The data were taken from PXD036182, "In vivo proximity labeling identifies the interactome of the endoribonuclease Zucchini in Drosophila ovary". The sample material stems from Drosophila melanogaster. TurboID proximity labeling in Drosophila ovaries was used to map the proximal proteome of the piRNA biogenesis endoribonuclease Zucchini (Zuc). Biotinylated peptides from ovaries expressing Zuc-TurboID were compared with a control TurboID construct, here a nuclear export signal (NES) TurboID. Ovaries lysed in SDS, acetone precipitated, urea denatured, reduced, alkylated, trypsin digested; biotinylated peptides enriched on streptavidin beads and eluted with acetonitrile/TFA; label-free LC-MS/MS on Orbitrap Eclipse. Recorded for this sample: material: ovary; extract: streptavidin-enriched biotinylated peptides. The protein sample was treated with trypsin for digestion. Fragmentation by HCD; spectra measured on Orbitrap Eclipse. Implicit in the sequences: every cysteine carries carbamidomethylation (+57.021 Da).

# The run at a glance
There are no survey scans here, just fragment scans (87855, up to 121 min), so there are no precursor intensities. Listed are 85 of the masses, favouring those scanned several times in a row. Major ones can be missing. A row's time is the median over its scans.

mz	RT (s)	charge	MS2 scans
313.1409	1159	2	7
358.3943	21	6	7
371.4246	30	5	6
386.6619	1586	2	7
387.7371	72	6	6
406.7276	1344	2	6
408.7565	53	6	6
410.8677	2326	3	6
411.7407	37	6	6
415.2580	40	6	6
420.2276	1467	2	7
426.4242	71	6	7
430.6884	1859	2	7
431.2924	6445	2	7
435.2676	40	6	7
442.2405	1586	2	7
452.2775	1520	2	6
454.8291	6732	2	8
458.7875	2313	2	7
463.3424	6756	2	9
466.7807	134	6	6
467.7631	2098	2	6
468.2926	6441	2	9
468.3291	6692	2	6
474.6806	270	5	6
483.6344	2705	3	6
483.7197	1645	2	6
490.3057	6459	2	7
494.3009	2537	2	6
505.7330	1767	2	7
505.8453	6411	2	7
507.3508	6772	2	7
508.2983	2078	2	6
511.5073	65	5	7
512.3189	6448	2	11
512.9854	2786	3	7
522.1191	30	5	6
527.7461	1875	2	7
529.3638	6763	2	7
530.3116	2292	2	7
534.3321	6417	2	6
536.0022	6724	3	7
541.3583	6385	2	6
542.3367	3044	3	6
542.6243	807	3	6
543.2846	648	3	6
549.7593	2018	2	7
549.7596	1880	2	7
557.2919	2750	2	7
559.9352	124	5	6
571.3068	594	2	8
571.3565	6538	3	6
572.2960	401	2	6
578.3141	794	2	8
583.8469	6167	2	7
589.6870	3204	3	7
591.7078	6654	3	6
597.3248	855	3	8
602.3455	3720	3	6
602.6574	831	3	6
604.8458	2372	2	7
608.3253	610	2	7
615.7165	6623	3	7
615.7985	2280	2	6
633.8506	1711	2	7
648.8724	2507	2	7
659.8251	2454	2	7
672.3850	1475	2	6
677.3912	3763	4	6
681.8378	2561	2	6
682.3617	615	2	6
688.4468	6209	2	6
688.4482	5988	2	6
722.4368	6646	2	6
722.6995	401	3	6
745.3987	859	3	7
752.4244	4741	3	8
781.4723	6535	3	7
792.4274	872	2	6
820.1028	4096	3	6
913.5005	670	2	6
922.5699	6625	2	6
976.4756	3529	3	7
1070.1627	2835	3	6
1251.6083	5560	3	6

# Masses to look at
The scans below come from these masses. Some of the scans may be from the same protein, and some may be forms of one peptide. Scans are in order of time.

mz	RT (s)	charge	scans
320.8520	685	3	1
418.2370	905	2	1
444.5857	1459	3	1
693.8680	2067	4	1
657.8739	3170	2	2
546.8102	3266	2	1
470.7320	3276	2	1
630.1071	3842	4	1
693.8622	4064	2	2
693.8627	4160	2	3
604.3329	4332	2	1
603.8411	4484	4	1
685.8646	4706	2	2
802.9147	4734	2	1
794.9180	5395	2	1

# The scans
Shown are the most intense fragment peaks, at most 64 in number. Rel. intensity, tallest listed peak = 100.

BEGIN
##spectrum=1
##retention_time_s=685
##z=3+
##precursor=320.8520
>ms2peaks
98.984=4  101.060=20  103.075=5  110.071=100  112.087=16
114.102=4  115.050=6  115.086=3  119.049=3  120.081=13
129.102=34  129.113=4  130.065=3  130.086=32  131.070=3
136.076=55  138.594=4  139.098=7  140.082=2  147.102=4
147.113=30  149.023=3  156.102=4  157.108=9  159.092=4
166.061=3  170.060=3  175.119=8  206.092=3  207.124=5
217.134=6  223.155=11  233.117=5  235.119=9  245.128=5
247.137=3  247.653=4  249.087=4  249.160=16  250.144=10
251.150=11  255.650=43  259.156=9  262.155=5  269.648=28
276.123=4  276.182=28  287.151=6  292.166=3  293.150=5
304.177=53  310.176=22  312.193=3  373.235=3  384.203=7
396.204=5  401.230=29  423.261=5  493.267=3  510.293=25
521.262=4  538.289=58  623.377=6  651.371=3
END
Matches:
- RFPHLYK | 0.99
From: Defective chorion protein, FC125 isoform (dec, P18169)
Assigned peaks:
  110.07 H immonium
  112.09 R-NH3 immonium
  120.08 F immonium
  129.10 y1-H2O
  129.11 a1
  130.09 y1-NH3
  136.08 Y immonium
  147.11 y1
  207.12 internal PH-CO
  217.13 internal FP-CO
  223.16 internal HL-CO
  235.12 internal PH
  245.13 internal FP
  251.15 internal HL
  269.65 b4++
  276.18 a2
  287.15 b2-NH3
  292.17 y2-H2O
  293.15 y2-NH3
  304.18 b2
  310.18 y2
  373.24 a3
  384.20 b3-NH3
  401.23 b3
  423.26 y3
  510.29 a4
  521.26 b4-NH3
  538.29 b4
  623.38 a5
  651.37 b5

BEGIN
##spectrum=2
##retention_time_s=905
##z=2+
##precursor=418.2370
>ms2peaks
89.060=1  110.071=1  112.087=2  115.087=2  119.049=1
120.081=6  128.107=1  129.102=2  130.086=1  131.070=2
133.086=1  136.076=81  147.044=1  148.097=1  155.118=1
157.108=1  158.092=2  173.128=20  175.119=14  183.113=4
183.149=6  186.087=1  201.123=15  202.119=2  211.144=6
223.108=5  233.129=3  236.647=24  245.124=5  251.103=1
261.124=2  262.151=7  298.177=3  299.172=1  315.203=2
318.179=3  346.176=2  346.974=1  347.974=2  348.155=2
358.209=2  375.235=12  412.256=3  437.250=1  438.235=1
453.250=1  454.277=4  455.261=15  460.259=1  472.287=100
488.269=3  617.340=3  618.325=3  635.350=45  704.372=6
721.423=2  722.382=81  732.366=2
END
Matches:
- ISYPLSR | 0.99
From: Defective chorion protein, FC125 isoform (dec, P18169)
Assigned peaks:
  112.09 R-NH3 immonium
  136.08 Y immonium
  157.11 y1-H2O
  158.09 y1-NH3
  173.13 a2
  175.12 y1
  183.11 b2-H2O
  183.15 internal PL-CO
  201.12 b2
  211.14 internal PL
  223.11 internal SY-CO
  233.13 internal YP-CO
  236.65 y4++
  245.12 y2-NH3
  251.10 internal SY
  261.12 internal YP
  262.15 y2
  298.18 internal PLS
  318.18 y5++
  346.18 b3-H2O
  348.16 internal SYP
  358.21 y3-NH3
  375.24 y3
  454.28 y4-H2O
  455.26 y4-NH3
  472.29 y4
  617.34 y5-H2O
  618.33 y5-NH3
  635.35 y5
  704.37 y6-H2O
  722.38 y6

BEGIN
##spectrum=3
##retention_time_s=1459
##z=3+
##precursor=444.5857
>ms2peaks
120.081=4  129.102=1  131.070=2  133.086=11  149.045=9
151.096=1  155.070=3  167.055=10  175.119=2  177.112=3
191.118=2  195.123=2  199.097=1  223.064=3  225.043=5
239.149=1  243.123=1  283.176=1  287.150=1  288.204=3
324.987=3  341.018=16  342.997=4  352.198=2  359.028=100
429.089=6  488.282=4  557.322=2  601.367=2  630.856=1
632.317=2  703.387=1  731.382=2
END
Matches:
- AFERQVIAELR | 0.90
From: Defective chorion protein, FC125 isoform (dec, P18169)
Assigned peaks:
  120.08 F immonium
  175.12 y1
  191.12 a2
  288.20 y2
  488.28 y4
  557.32 y9++
  601.37 y5
  630.86 y10++
  632.32 b5
  703.39 a6
  731.38 b6

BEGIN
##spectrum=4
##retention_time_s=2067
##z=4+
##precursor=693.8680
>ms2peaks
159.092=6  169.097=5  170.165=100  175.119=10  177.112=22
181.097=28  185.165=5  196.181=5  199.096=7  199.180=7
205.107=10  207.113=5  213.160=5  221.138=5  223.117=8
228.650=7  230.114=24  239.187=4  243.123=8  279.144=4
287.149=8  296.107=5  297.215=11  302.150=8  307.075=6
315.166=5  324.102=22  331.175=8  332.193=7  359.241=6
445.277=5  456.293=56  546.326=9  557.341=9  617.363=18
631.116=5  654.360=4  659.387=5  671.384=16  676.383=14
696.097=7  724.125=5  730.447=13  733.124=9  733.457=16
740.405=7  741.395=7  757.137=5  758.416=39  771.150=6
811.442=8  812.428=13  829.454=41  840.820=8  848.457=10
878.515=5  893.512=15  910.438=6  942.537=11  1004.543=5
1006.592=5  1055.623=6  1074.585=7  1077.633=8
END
Matches:
- TQDFNYHQLKYKQALYLATLGGAK with an M+1 precursor | 0.85
- anything else | 0.15
From: Guanine deaminase (DhpD, Q9VMY9)
Assigned peaks:
  230.11 b2
  315.17 y4-NH3
  332.19 y4
  445.28 y5
  546.33 y6
  617.36 y7
  730.45 y8
  893.51 y9
  1006.59 y10
  1077.63 y11

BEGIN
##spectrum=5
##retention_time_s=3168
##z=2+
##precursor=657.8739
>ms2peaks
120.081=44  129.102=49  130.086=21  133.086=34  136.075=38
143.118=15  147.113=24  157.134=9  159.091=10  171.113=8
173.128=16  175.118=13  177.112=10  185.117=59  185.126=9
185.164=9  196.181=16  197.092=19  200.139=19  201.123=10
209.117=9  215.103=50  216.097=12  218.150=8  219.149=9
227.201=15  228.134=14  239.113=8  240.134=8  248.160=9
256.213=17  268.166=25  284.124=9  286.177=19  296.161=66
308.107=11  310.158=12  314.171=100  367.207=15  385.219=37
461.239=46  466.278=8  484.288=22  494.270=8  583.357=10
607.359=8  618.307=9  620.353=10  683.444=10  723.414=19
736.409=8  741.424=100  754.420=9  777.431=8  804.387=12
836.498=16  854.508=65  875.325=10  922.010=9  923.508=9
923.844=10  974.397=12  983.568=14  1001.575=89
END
Matches:
- [Acetyl]-ATVFLGTVVHTK | 0.99
From: Guanine deaminase (DhpD, Q9VMY9)
Assigned peaks:
  120.08 F immonium
  129.10 y1-H2O
  130.09 y1-NH3
  143.12 internal LG-CO
  147.11 y1
  171.11 internal LG
  173.13 internal TV-CO
  197.09 b2-H2O
  201.12 internal TV
  215.10 b2
  239.11 internal HT
  248.16 y2
  286.18 a3
  296.16 b3-H2O
  314.17 b3
  367.21 y3-H2O
  385.22 y3
  461.24 b4
  466.28 y4-H2O
  484.29 y4
  583.36 y5
  723.41 y7-H2O
  741.42 y7
  836.50 y8-H2O
  854.51 y8
  983.57 y9-H2O
  1001.58 y9

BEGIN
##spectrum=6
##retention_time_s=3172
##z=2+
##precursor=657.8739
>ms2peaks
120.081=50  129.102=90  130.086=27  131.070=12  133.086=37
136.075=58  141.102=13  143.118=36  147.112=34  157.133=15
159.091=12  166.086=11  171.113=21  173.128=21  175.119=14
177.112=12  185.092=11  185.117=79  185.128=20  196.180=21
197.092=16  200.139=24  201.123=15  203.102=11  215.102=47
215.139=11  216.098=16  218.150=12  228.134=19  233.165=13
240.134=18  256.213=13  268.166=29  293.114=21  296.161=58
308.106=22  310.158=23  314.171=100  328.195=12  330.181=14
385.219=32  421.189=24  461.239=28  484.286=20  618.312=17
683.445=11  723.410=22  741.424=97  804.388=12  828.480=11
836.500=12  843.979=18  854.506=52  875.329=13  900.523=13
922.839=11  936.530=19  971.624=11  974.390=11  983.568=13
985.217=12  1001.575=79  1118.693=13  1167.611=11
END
Same precursor as scan 5 and at about the same time. Shared peaks include that scan's b3, b4, y1, y3, y4, y7, y8 and y9.
Matches:
- [Acetyl]-ATVFLGTVVHTK | 0.99
From: Guanine deaminase (DhpD, Q9VMY9)
Assigned peaks:
  120.08 F immonium
  129.10 y1-H2O
  130.09 y1-NH3
  143.12 internal LG-CO
  147.11 y1
  171.11 internal LG
  173.13 internal TV-CO
  197.09 b2-H2O
  201.12 internal TV
  215.10 b2
  296.16 b3-H2O
  314.17 b3
  385.22 y3
  461.24 b4
  484.29 y4
  723.41 y7-H2O
  741.42 y7
  836.50 y8-H2O
  854.51 y8
  983.57 y9-H2O
  1001.58 y9

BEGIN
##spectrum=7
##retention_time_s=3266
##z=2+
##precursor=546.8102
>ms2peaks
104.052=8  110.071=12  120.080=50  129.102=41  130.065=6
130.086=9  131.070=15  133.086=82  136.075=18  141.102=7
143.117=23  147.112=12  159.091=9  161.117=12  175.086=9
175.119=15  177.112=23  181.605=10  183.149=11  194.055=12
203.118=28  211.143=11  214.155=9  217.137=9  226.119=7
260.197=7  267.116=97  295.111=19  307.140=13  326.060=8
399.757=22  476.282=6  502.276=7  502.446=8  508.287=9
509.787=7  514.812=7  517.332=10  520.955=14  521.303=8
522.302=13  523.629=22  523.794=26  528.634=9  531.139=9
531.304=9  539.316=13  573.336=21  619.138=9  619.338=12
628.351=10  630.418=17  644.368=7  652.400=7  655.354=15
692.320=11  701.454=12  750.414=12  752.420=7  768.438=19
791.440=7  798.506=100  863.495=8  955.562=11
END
Matches:
- M[Oxidation]FPALGSLLK | 0.99
From: Defective chorion protein, FC125 isoform (dec, P18169)
Assigned peaks:
  104.05 M immonium
  120.08 F immonium
  129.10 y1-H2O
  130.09 y1-NH3
  147.11 y1
  260.20 y2
  267.12 a2
  295.11 b2
  399.76 y8++
  514.81 precursor-CH4SO++
  517.33 y5
  539.32 internal PALGSL
  630.42 y6
  701.45 y7
  798.51 y8

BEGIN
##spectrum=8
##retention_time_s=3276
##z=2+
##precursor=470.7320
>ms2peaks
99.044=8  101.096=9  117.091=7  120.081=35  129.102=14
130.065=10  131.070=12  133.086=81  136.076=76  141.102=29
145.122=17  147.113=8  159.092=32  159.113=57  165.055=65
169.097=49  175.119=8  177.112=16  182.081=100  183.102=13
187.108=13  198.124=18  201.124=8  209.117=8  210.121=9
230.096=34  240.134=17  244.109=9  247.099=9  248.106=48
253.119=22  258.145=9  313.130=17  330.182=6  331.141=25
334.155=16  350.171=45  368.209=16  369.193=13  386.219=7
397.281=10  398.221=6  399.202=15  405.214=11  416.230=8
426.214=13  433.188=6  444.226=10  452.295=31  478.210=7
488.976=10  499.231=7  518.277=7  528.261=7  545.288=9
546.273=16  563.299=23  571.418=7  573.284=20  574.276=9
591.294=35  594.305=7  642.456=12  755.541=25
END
Matches:
- WGSLFPAY | 0.99
From: Defective chorion protein, FC125 isoform (dec, P18169)
Assigned peaks:
  120.08 F immonium
  136.08 Y immonium
  159.09 W immonium
  182.08 y1
  240.13 internal GSL-H2O
  244.11 b2
  253.12 y2
  258.15 internal GSL
  313.13 b3-H2O
  331.14 b3
  350.17 y3
  405.21 internal GSLF
  416.23 a4
  426.21 b4-H2O
  444.23 b4
  563.30 a5
  573.28 b5-H2O
  591.29 b5

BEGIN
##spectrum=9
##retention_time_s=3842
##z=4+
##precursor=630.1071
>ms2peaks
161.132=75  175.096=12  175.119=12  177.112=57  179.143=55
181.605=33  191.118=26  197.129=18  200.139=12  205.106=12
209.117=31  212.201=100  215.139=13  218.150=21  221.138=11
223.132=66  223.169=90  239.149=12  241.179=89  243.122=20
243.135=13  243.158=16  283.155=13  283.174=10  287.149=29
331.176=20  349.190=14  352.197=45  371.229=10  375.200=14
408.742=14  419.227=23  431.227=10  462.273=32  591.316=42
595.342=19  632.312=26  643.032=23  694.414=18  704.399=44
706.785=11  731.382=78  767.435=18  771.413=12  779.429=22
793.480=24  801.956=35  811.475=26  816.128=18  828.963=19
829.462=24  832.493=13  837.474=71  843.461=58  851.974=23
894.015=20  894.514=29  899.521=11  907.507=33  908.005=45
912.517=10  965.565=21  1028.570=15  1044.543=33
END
Matches:
- AFERQVIAELRMLQKIELMAK | 0.99
From: Defective chorion protein, FC125 isoform (dec, P18169)
Assigned peaks:
  175.10 y3++
  191.12 a2
  200.14 y2-H2O
  218.15 y2
  349.19 y3
  371.23 internal KIE
  462.27 y4
  591.32 y5
  632.31 b5
  643.03 b16+++
  704.40 y6
  731.38 b6
  779.43 b13++
  801.96 y13++
  816.13 y20+++
  828.96 y14-NH3++
  829.46 y14-NH3++ 13C
  832.49 y7
  837.47 y14++
  843.46 b14++
  894.02 y15++
  894.51 y15++ 13C
  907.51 b15++
  908.01 b15++ 13C
  1028.57 b17++
  1044.54 b9

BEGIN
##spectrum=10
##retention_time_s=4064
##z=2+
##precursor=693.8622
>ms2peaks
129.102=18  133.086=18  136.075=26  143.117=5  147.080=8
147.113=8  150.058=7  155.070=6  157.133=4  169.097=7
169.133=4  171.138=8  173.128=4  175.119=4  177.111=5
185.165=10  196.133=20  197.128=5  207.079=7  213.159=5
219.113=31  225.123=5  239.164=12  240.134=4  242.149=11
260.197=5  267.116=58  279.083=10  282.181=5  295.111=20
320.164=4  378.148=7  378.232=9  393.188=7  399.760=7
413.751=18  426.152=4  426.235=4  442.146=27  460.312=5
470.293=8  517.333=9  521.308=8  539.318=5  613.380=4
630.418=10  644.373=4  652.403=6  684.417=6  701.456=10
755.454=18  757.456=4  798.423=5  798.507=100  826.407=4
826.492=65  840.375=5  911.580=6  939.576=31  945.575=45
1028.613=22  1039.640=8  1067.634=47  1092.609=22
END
Relative to scan 7, the neutral mass is about 294.10 Da heavier. Recurring here: scan 7's y1, y2, y5, y6, y7, y8 and y8++.
Matches:
- YMM[Oxidation]FPALGSLLK | 0.99
From: Defective chorion protein, FC125 isoform (dec, P18169)
Assigned peaks:
  129.10 y1-H2O
  136.08 Y immonium
  147.11 y1
  169.10 internal PA
  242.15 internal ALG
  260.20 y2
  267.12 a2
  279.08 internal MM[Oxidation]
  282.18 internal PAL
  295.11 b2
  378.15 b3-CH4SO
  399.76 y8++
  426.15 internal MM[Oxidation]F
  426.24 internal PALGS
  442.15 b3
  460.31 y4
  517.33 y5
  539.32 internal PALGSL
  630.42 y6
  701.46 y7
  798.51 y8
  945.58 y9
  1028.61 y10-CH4SO
  1092.61 y10

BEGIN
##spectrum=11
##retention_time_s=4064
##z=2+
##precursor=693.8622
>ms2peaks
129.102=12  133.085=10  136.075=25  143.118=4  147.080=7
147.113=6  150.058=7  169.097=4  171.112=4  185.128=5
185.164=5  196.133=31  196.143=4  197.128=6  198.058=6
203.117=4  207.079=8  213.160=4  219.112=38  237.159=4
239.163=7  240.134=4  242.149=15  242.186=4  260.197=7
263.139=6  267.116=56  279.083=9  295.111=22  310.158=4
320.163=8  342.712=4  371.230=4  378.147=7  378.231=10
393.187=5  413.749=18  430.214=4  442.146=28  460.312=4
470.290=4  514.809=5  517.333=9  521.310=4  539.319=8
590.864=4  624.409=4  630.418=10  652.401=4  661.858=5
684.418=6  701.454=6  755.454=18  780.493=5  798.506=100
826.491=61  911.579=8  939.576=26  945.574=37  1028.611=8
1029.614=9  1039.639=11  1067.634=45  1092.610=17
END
The same precursor as scan 10 and at about the same time. Recurring here: that scan's y2, y4, y5, y6, y7, y8, y9 and y10.
Matches:
- YMM[Oxidation]FPALGSLLK | 0.99
From: Defective chorion protein, FC125 isoform (dec, P18169)
Assigned peaks:
  129.10 y1-H2O
  136.08 Y immonium
  143.12 internal LG-CO
  147.11 y1
  169.10 internal PA
  171.11 internal LG
  185.13 internal AL
  242.15 internal ALG
  242.19 y2-H2O
  260.20 y2
  267.12 a2
  279.08 internal MM[Oxidation]
  295.11 b2
  371.23 internal LGSL
  378.15 b3-CH4SO
  442.15 b3
  460.31 y4
  517.33 y5
  539.32 internal PALGSL
  630.42 y6
  661.86 precursor-CH4SO++
  701.45 y7
  780.49 y8-H2O
  798.51 y8
  945.57 y9
  1028.61 y10-CH4SO
  1029.61 y10-CH4SO 13C
  1092.61 y10

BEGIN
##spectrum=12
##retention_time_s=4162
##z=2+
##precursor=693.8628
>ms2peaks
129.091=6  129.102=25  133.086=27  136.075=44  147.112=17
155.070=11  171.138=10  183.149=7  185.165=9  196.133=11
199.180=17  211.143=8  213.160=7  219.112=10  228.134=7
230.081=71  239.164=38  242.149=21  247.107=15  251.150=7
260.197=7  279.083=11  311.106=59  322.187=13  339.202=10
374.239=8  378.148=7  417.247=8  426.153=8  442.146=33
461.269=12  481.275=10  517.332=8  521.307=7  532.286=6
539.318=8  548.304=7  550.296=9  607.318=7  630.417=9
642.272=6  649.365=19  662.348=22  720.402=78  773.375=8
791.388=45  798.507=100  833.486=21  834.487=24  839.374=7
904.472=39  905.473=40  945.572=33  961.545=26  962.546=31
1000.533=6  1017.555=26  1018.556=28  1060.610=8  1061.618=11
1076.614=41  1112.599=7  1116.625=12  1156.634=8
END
Same precursor as scan 10, but 2 min later. A modification may sit on another residue here, which would move the fragments between the two sites. Recurring here: scan 10's b3, y1, y2, y5, y6, y8 and y9.
Matches:
- YM[Oxidation]MFPALGSLLK | 0.99
From: Defective chorion protein, FC125 isoform (dec, P18169)
Assigned peaks:
  129.10 y1-H2O
  136.08 Y immonium
  147.11 y1
  242.15 internal ALG
  247.11 b2-CH4SO
  260.20 y2
  311.11 b2
  339.20 internal PALG
  378.15 b3-CH4SO
  426.15 internal M[Oxidation]MF
  442.15 b3
  517.33 y5
  539.32 internal PALGSL
  630.42 y6
  798.51 y8
  945.57 y9
  1076.61 y10

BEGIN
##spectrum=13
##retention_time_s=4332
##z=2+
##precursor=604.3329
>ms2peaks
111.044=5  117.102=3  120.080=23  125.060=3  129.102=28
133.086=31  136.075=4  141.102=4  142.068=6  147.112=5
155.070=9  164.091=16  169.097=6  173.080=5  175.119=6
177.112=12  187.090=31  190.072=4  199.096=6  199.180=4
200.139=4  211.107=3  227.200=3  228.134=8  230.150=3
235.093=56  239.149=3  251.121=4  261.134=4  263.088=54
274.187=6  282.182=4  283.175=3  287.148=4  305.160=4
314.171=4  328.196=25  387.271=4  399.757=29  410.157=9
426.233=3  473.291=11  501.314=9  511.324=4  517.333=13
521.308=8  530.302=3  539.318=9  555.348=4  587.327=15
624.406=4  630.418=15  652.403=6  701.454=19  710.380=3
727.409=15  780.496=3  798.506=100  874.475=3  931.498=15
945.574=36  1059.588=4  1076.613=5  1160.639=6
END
Against scan 7, this peptide measures about 115.05 Da heavier. Shared peaks include that scan's y1, y5, y6, y7, y8 and y8++. Moved by the same mass: scan 7's b2 to 410.16 (b3 here).
Matches:
- MMFPALGSLLK | 0.99
From: Defective chorion protein, FC125 isoform (dec, P18169)
Assigned peaks:
  120.08 F immonium
  129.10 y1-H2O
  141.10 internal PA-CO
  147.11 y1
  169.10 internal PA
  235.09 a2
  263.09 b2
  282.18 internal PAL
  399.76 y8++
  410.16 b3
  426.23 internal PALGS
  473.29 y9++
  517.33 y5
  530.30 y10-NH3++
  539.32 internal PALGSL
  630.42 y6
  701.45 y7
  780.50 y8-H2O
  798.51 y8
  945.57 y9
  1059.59 y10-NH3
  1076.61 y10

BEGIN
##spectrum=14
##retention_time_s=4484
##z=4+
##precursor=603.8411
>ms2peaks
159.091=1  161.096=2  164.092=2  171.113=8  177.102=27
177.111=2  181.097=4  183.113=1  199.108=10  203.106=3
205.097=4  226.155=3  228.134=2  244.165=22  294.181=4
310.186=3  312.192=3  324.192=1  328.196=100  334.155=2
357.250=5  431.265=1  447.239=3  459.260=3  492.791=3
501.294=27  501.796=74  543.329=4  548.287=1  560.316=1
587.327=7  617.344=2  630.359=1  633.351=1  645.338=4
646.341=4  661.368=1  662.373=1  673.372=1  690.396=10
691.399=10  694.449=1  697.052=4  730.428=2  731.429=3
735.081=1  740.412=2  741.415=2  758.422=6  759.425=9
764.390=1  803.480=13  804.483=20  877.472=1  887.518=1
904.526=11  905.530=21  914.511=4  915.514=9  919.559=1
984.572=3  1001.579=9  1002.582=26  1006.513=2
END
Matches:
- [Gln->pyro-Glu]-QVIAELRMLQKIELMAKQMR | 0.90
From: Defective chorion protein, FC125 isoform (dec, P18169)
Assigned peaks:
  183.11 a2
  324.19 b3
  459.26 y11+++
  630.36 y15+++
  633.35 y5
  673.37 y16+++
  697.05 y17+++
  759.43 b13-H2O++
  764.39 y6
  877.47 y7
  1006.51 y8
Probably mixed in: GFPTLFWLPK (2+), giving b2 205.10, y2 244.17, y3 357.25, y4 543.33, y5 690.40, y6 803.48, y7 904.53, y8 1001.58

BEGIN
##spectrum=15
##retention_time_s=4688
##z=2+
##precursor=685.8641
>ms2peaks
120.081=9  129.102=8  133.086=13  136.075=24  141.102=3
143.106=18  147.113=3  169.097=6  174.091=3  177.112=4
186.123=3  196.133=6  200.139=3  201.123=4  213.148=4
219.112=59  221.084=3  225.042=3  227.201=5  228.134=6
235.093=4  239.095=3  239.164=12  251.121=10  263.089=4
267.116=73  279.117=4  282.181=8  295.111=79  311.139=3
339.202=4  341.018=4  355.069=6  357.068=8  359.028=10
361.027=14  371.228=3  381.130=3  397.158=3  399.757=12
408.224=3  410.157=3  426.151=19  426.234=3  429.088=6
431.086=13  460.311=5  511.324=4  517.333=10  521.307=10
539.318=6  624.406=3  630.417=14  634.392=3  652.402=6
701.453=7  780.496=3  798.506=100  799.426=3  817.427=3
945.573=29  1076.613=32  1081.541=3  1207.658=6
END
Against scan 10, this peptide measures about 16.00 Da lighter. The peaks in common include scan 10's y1, y4, y5, y6, y7, y8, y8++ and y9. Shifted by that mass: that scan's b3 to 426.15, y10 to 1076.61.
Matches:
- YMMFPALGSLLK | 0.99
From: Defective chorion protein, FC125 isoform (dec, P18169)
Assigned peaks:
  120.08 F immonium
  129.10 y1-H2O
  136.08 Y immonium
  141.10 internal PA-CO
  147.11 y1
  169.10 internal PA
  201.12 internal SL
  235.09 internal MM-CO
  251.12 internal MF-CO
  263.09 internal MM
  267.12 a2
  279.12 internal MF
  282.18 internal PAL
  295.11 b2
  339.20 internal PALG
  371.23 internal LGSL
  399.76 y8++
  410.16 internal MMF
  426.15 b3
  426.23 internal PALGS
  460.31 y4
  517.33 y5
  539.32 internal PALGSL
  630.42 y6
  701.45 y7
  780.50 y8-H2O
  798.51 y8
  945.57 y9
  1076.61 y10
  1207.66 y11

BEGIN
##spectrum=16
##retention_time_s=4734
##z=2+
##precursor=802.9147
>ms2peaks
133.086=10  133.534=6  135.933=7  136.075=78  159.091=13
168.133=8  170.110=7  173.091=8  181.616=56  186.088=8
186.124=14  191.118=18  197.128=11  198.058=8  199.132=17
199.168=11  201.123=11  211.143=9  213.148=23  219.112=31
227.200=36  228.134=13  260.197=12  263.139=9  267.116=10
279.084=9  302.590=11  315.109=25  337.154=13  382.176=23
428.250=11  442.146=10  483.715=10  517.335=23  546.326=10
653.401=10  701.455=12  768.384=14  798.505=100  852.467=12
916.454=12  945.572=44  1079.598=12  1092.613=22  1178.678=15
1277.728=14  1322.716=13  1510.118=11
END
Relative to scan 12, this peptide measures about 218.10 Da heavier. Recurring here: that scan's y2, y5, y8 and y9.
Matches:
- AFYMM[Oxidation]FPALGSLLK | 0.98
From: Defective chorion protein, FC125 isoform (dec, P18169)
Assigned peaks:
  136.08 Y immonium
  191.12 a2
  201.12 internal SL
  219.11 b2
  260.20 y2
  279.08 internal MM[Oxidation]
  382.18 b3
  442.15 internal YMM[Oxidation]
  517.34 y5
  701.46 y7
  798.51 y8
  945.57 y9
  1092.61 y10
  1322.72 y12-CH4SO

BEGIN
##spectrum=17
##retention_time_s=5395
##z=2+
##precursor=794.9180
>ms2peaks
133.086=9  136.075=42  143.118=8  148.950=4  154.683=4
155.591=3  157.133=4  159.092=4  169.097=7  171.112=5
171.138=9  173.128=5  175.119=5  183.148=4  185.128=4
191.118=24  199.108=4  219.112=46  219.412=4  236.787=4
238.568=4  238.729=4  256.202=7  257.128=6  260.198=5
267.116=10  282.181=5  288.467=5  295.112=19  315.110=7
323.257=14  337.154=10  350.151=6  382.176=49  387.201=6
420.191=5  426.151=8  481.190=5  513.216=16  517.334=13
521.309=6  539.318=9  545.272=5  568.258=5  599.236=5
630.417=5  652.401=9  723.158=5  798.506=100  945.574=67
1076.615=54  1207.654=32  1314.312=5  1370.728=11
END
Compared with scan 16, the neutral mass is about 15.99 Da lighter. Shared peaks include that scan's b2, b3, y2, y5, y8 and y9. Shifted by that mass: scan 16's y10 to 1076.62.
Matches:
- AFYMMFPALGSLLK | 0.99
From: Defective chorion protein, FC125 isoform (dec, P18169)
Assigned peaks:
  136.08 Y immonium
  143.12 internal LG-CO
  157.13 internal AL-CO
  169.10 internal PA
  171.11 internal LG
  185.13 internal AL
  191.12 a2
  219.11 b2
  260.20 y2
  267.12 internal YM-CO
  282.18 internal PAL
  295.11 internal YM
  382.18 b3
  426.15 internal YMM
  513.22 b4
  517.33 y5
  539.32 internal PALGSL
  630.42 y6
  798.51 y8
  945.57 y9
  1076.62 y10
  1207.65 y11
  1370.73 y12

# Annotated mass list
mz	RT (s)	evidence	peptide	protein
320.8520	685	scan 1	RFPHLYK	dec
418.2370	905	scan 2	ISYPLSR	dec
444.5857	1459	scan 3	AFERQVIAELR	dec
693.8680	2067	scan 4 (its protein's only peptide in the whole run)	TQDFNYHQLKYKQALYLATLGGAK with an M+1 precursor	DhpD (rests on one peptide)
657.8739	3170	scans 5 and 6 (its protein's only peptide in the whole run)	[Acetyl]-ATVFLGTVVHTK	DhpD (rests on one peptide)
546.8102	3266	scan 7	M[Oxidation]FPALGSLLK	dec
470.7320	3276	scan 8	WGSLFPAY	dec
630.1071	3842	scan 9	AFERQVIAELRMLQKIELMAK	dec
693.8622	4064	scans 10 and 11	YMM[Oxidation]FPALGSLLK	dec
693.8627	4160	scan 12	YM[Oxidation]MFPALGSLLK	dec
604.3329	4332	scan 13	MMFPALGSLLK	dec
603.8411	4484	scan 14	[Gln->pyro-Glu]-QVIAELRMLQKIELMAKQMR	dec
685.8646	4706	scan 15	YMMFPALGSLLK	dec
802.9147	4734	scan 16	AFYMM[Oxidation]FPALGSLLK	dec
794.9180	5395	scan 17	AFYMMFPALGSLLK	dec

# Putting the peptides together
- Scans 1, 2, 3, 7, 8, 9, 10, 11, 12, 13, 14, 15, 16 and 17: 10 peptides of Defective chorion protein, FC125 isoform (dec, P18169). These scans cover residues 71-92, 356-379, 393-399 and 1094-1100 of its 1208 residues.
- Scans 4, 5 and 6: 2 peptides of Guanine deaminase (DhpD, Q9VMY9). These scans cover residues 2-13 and 358-381 of its 448 residues.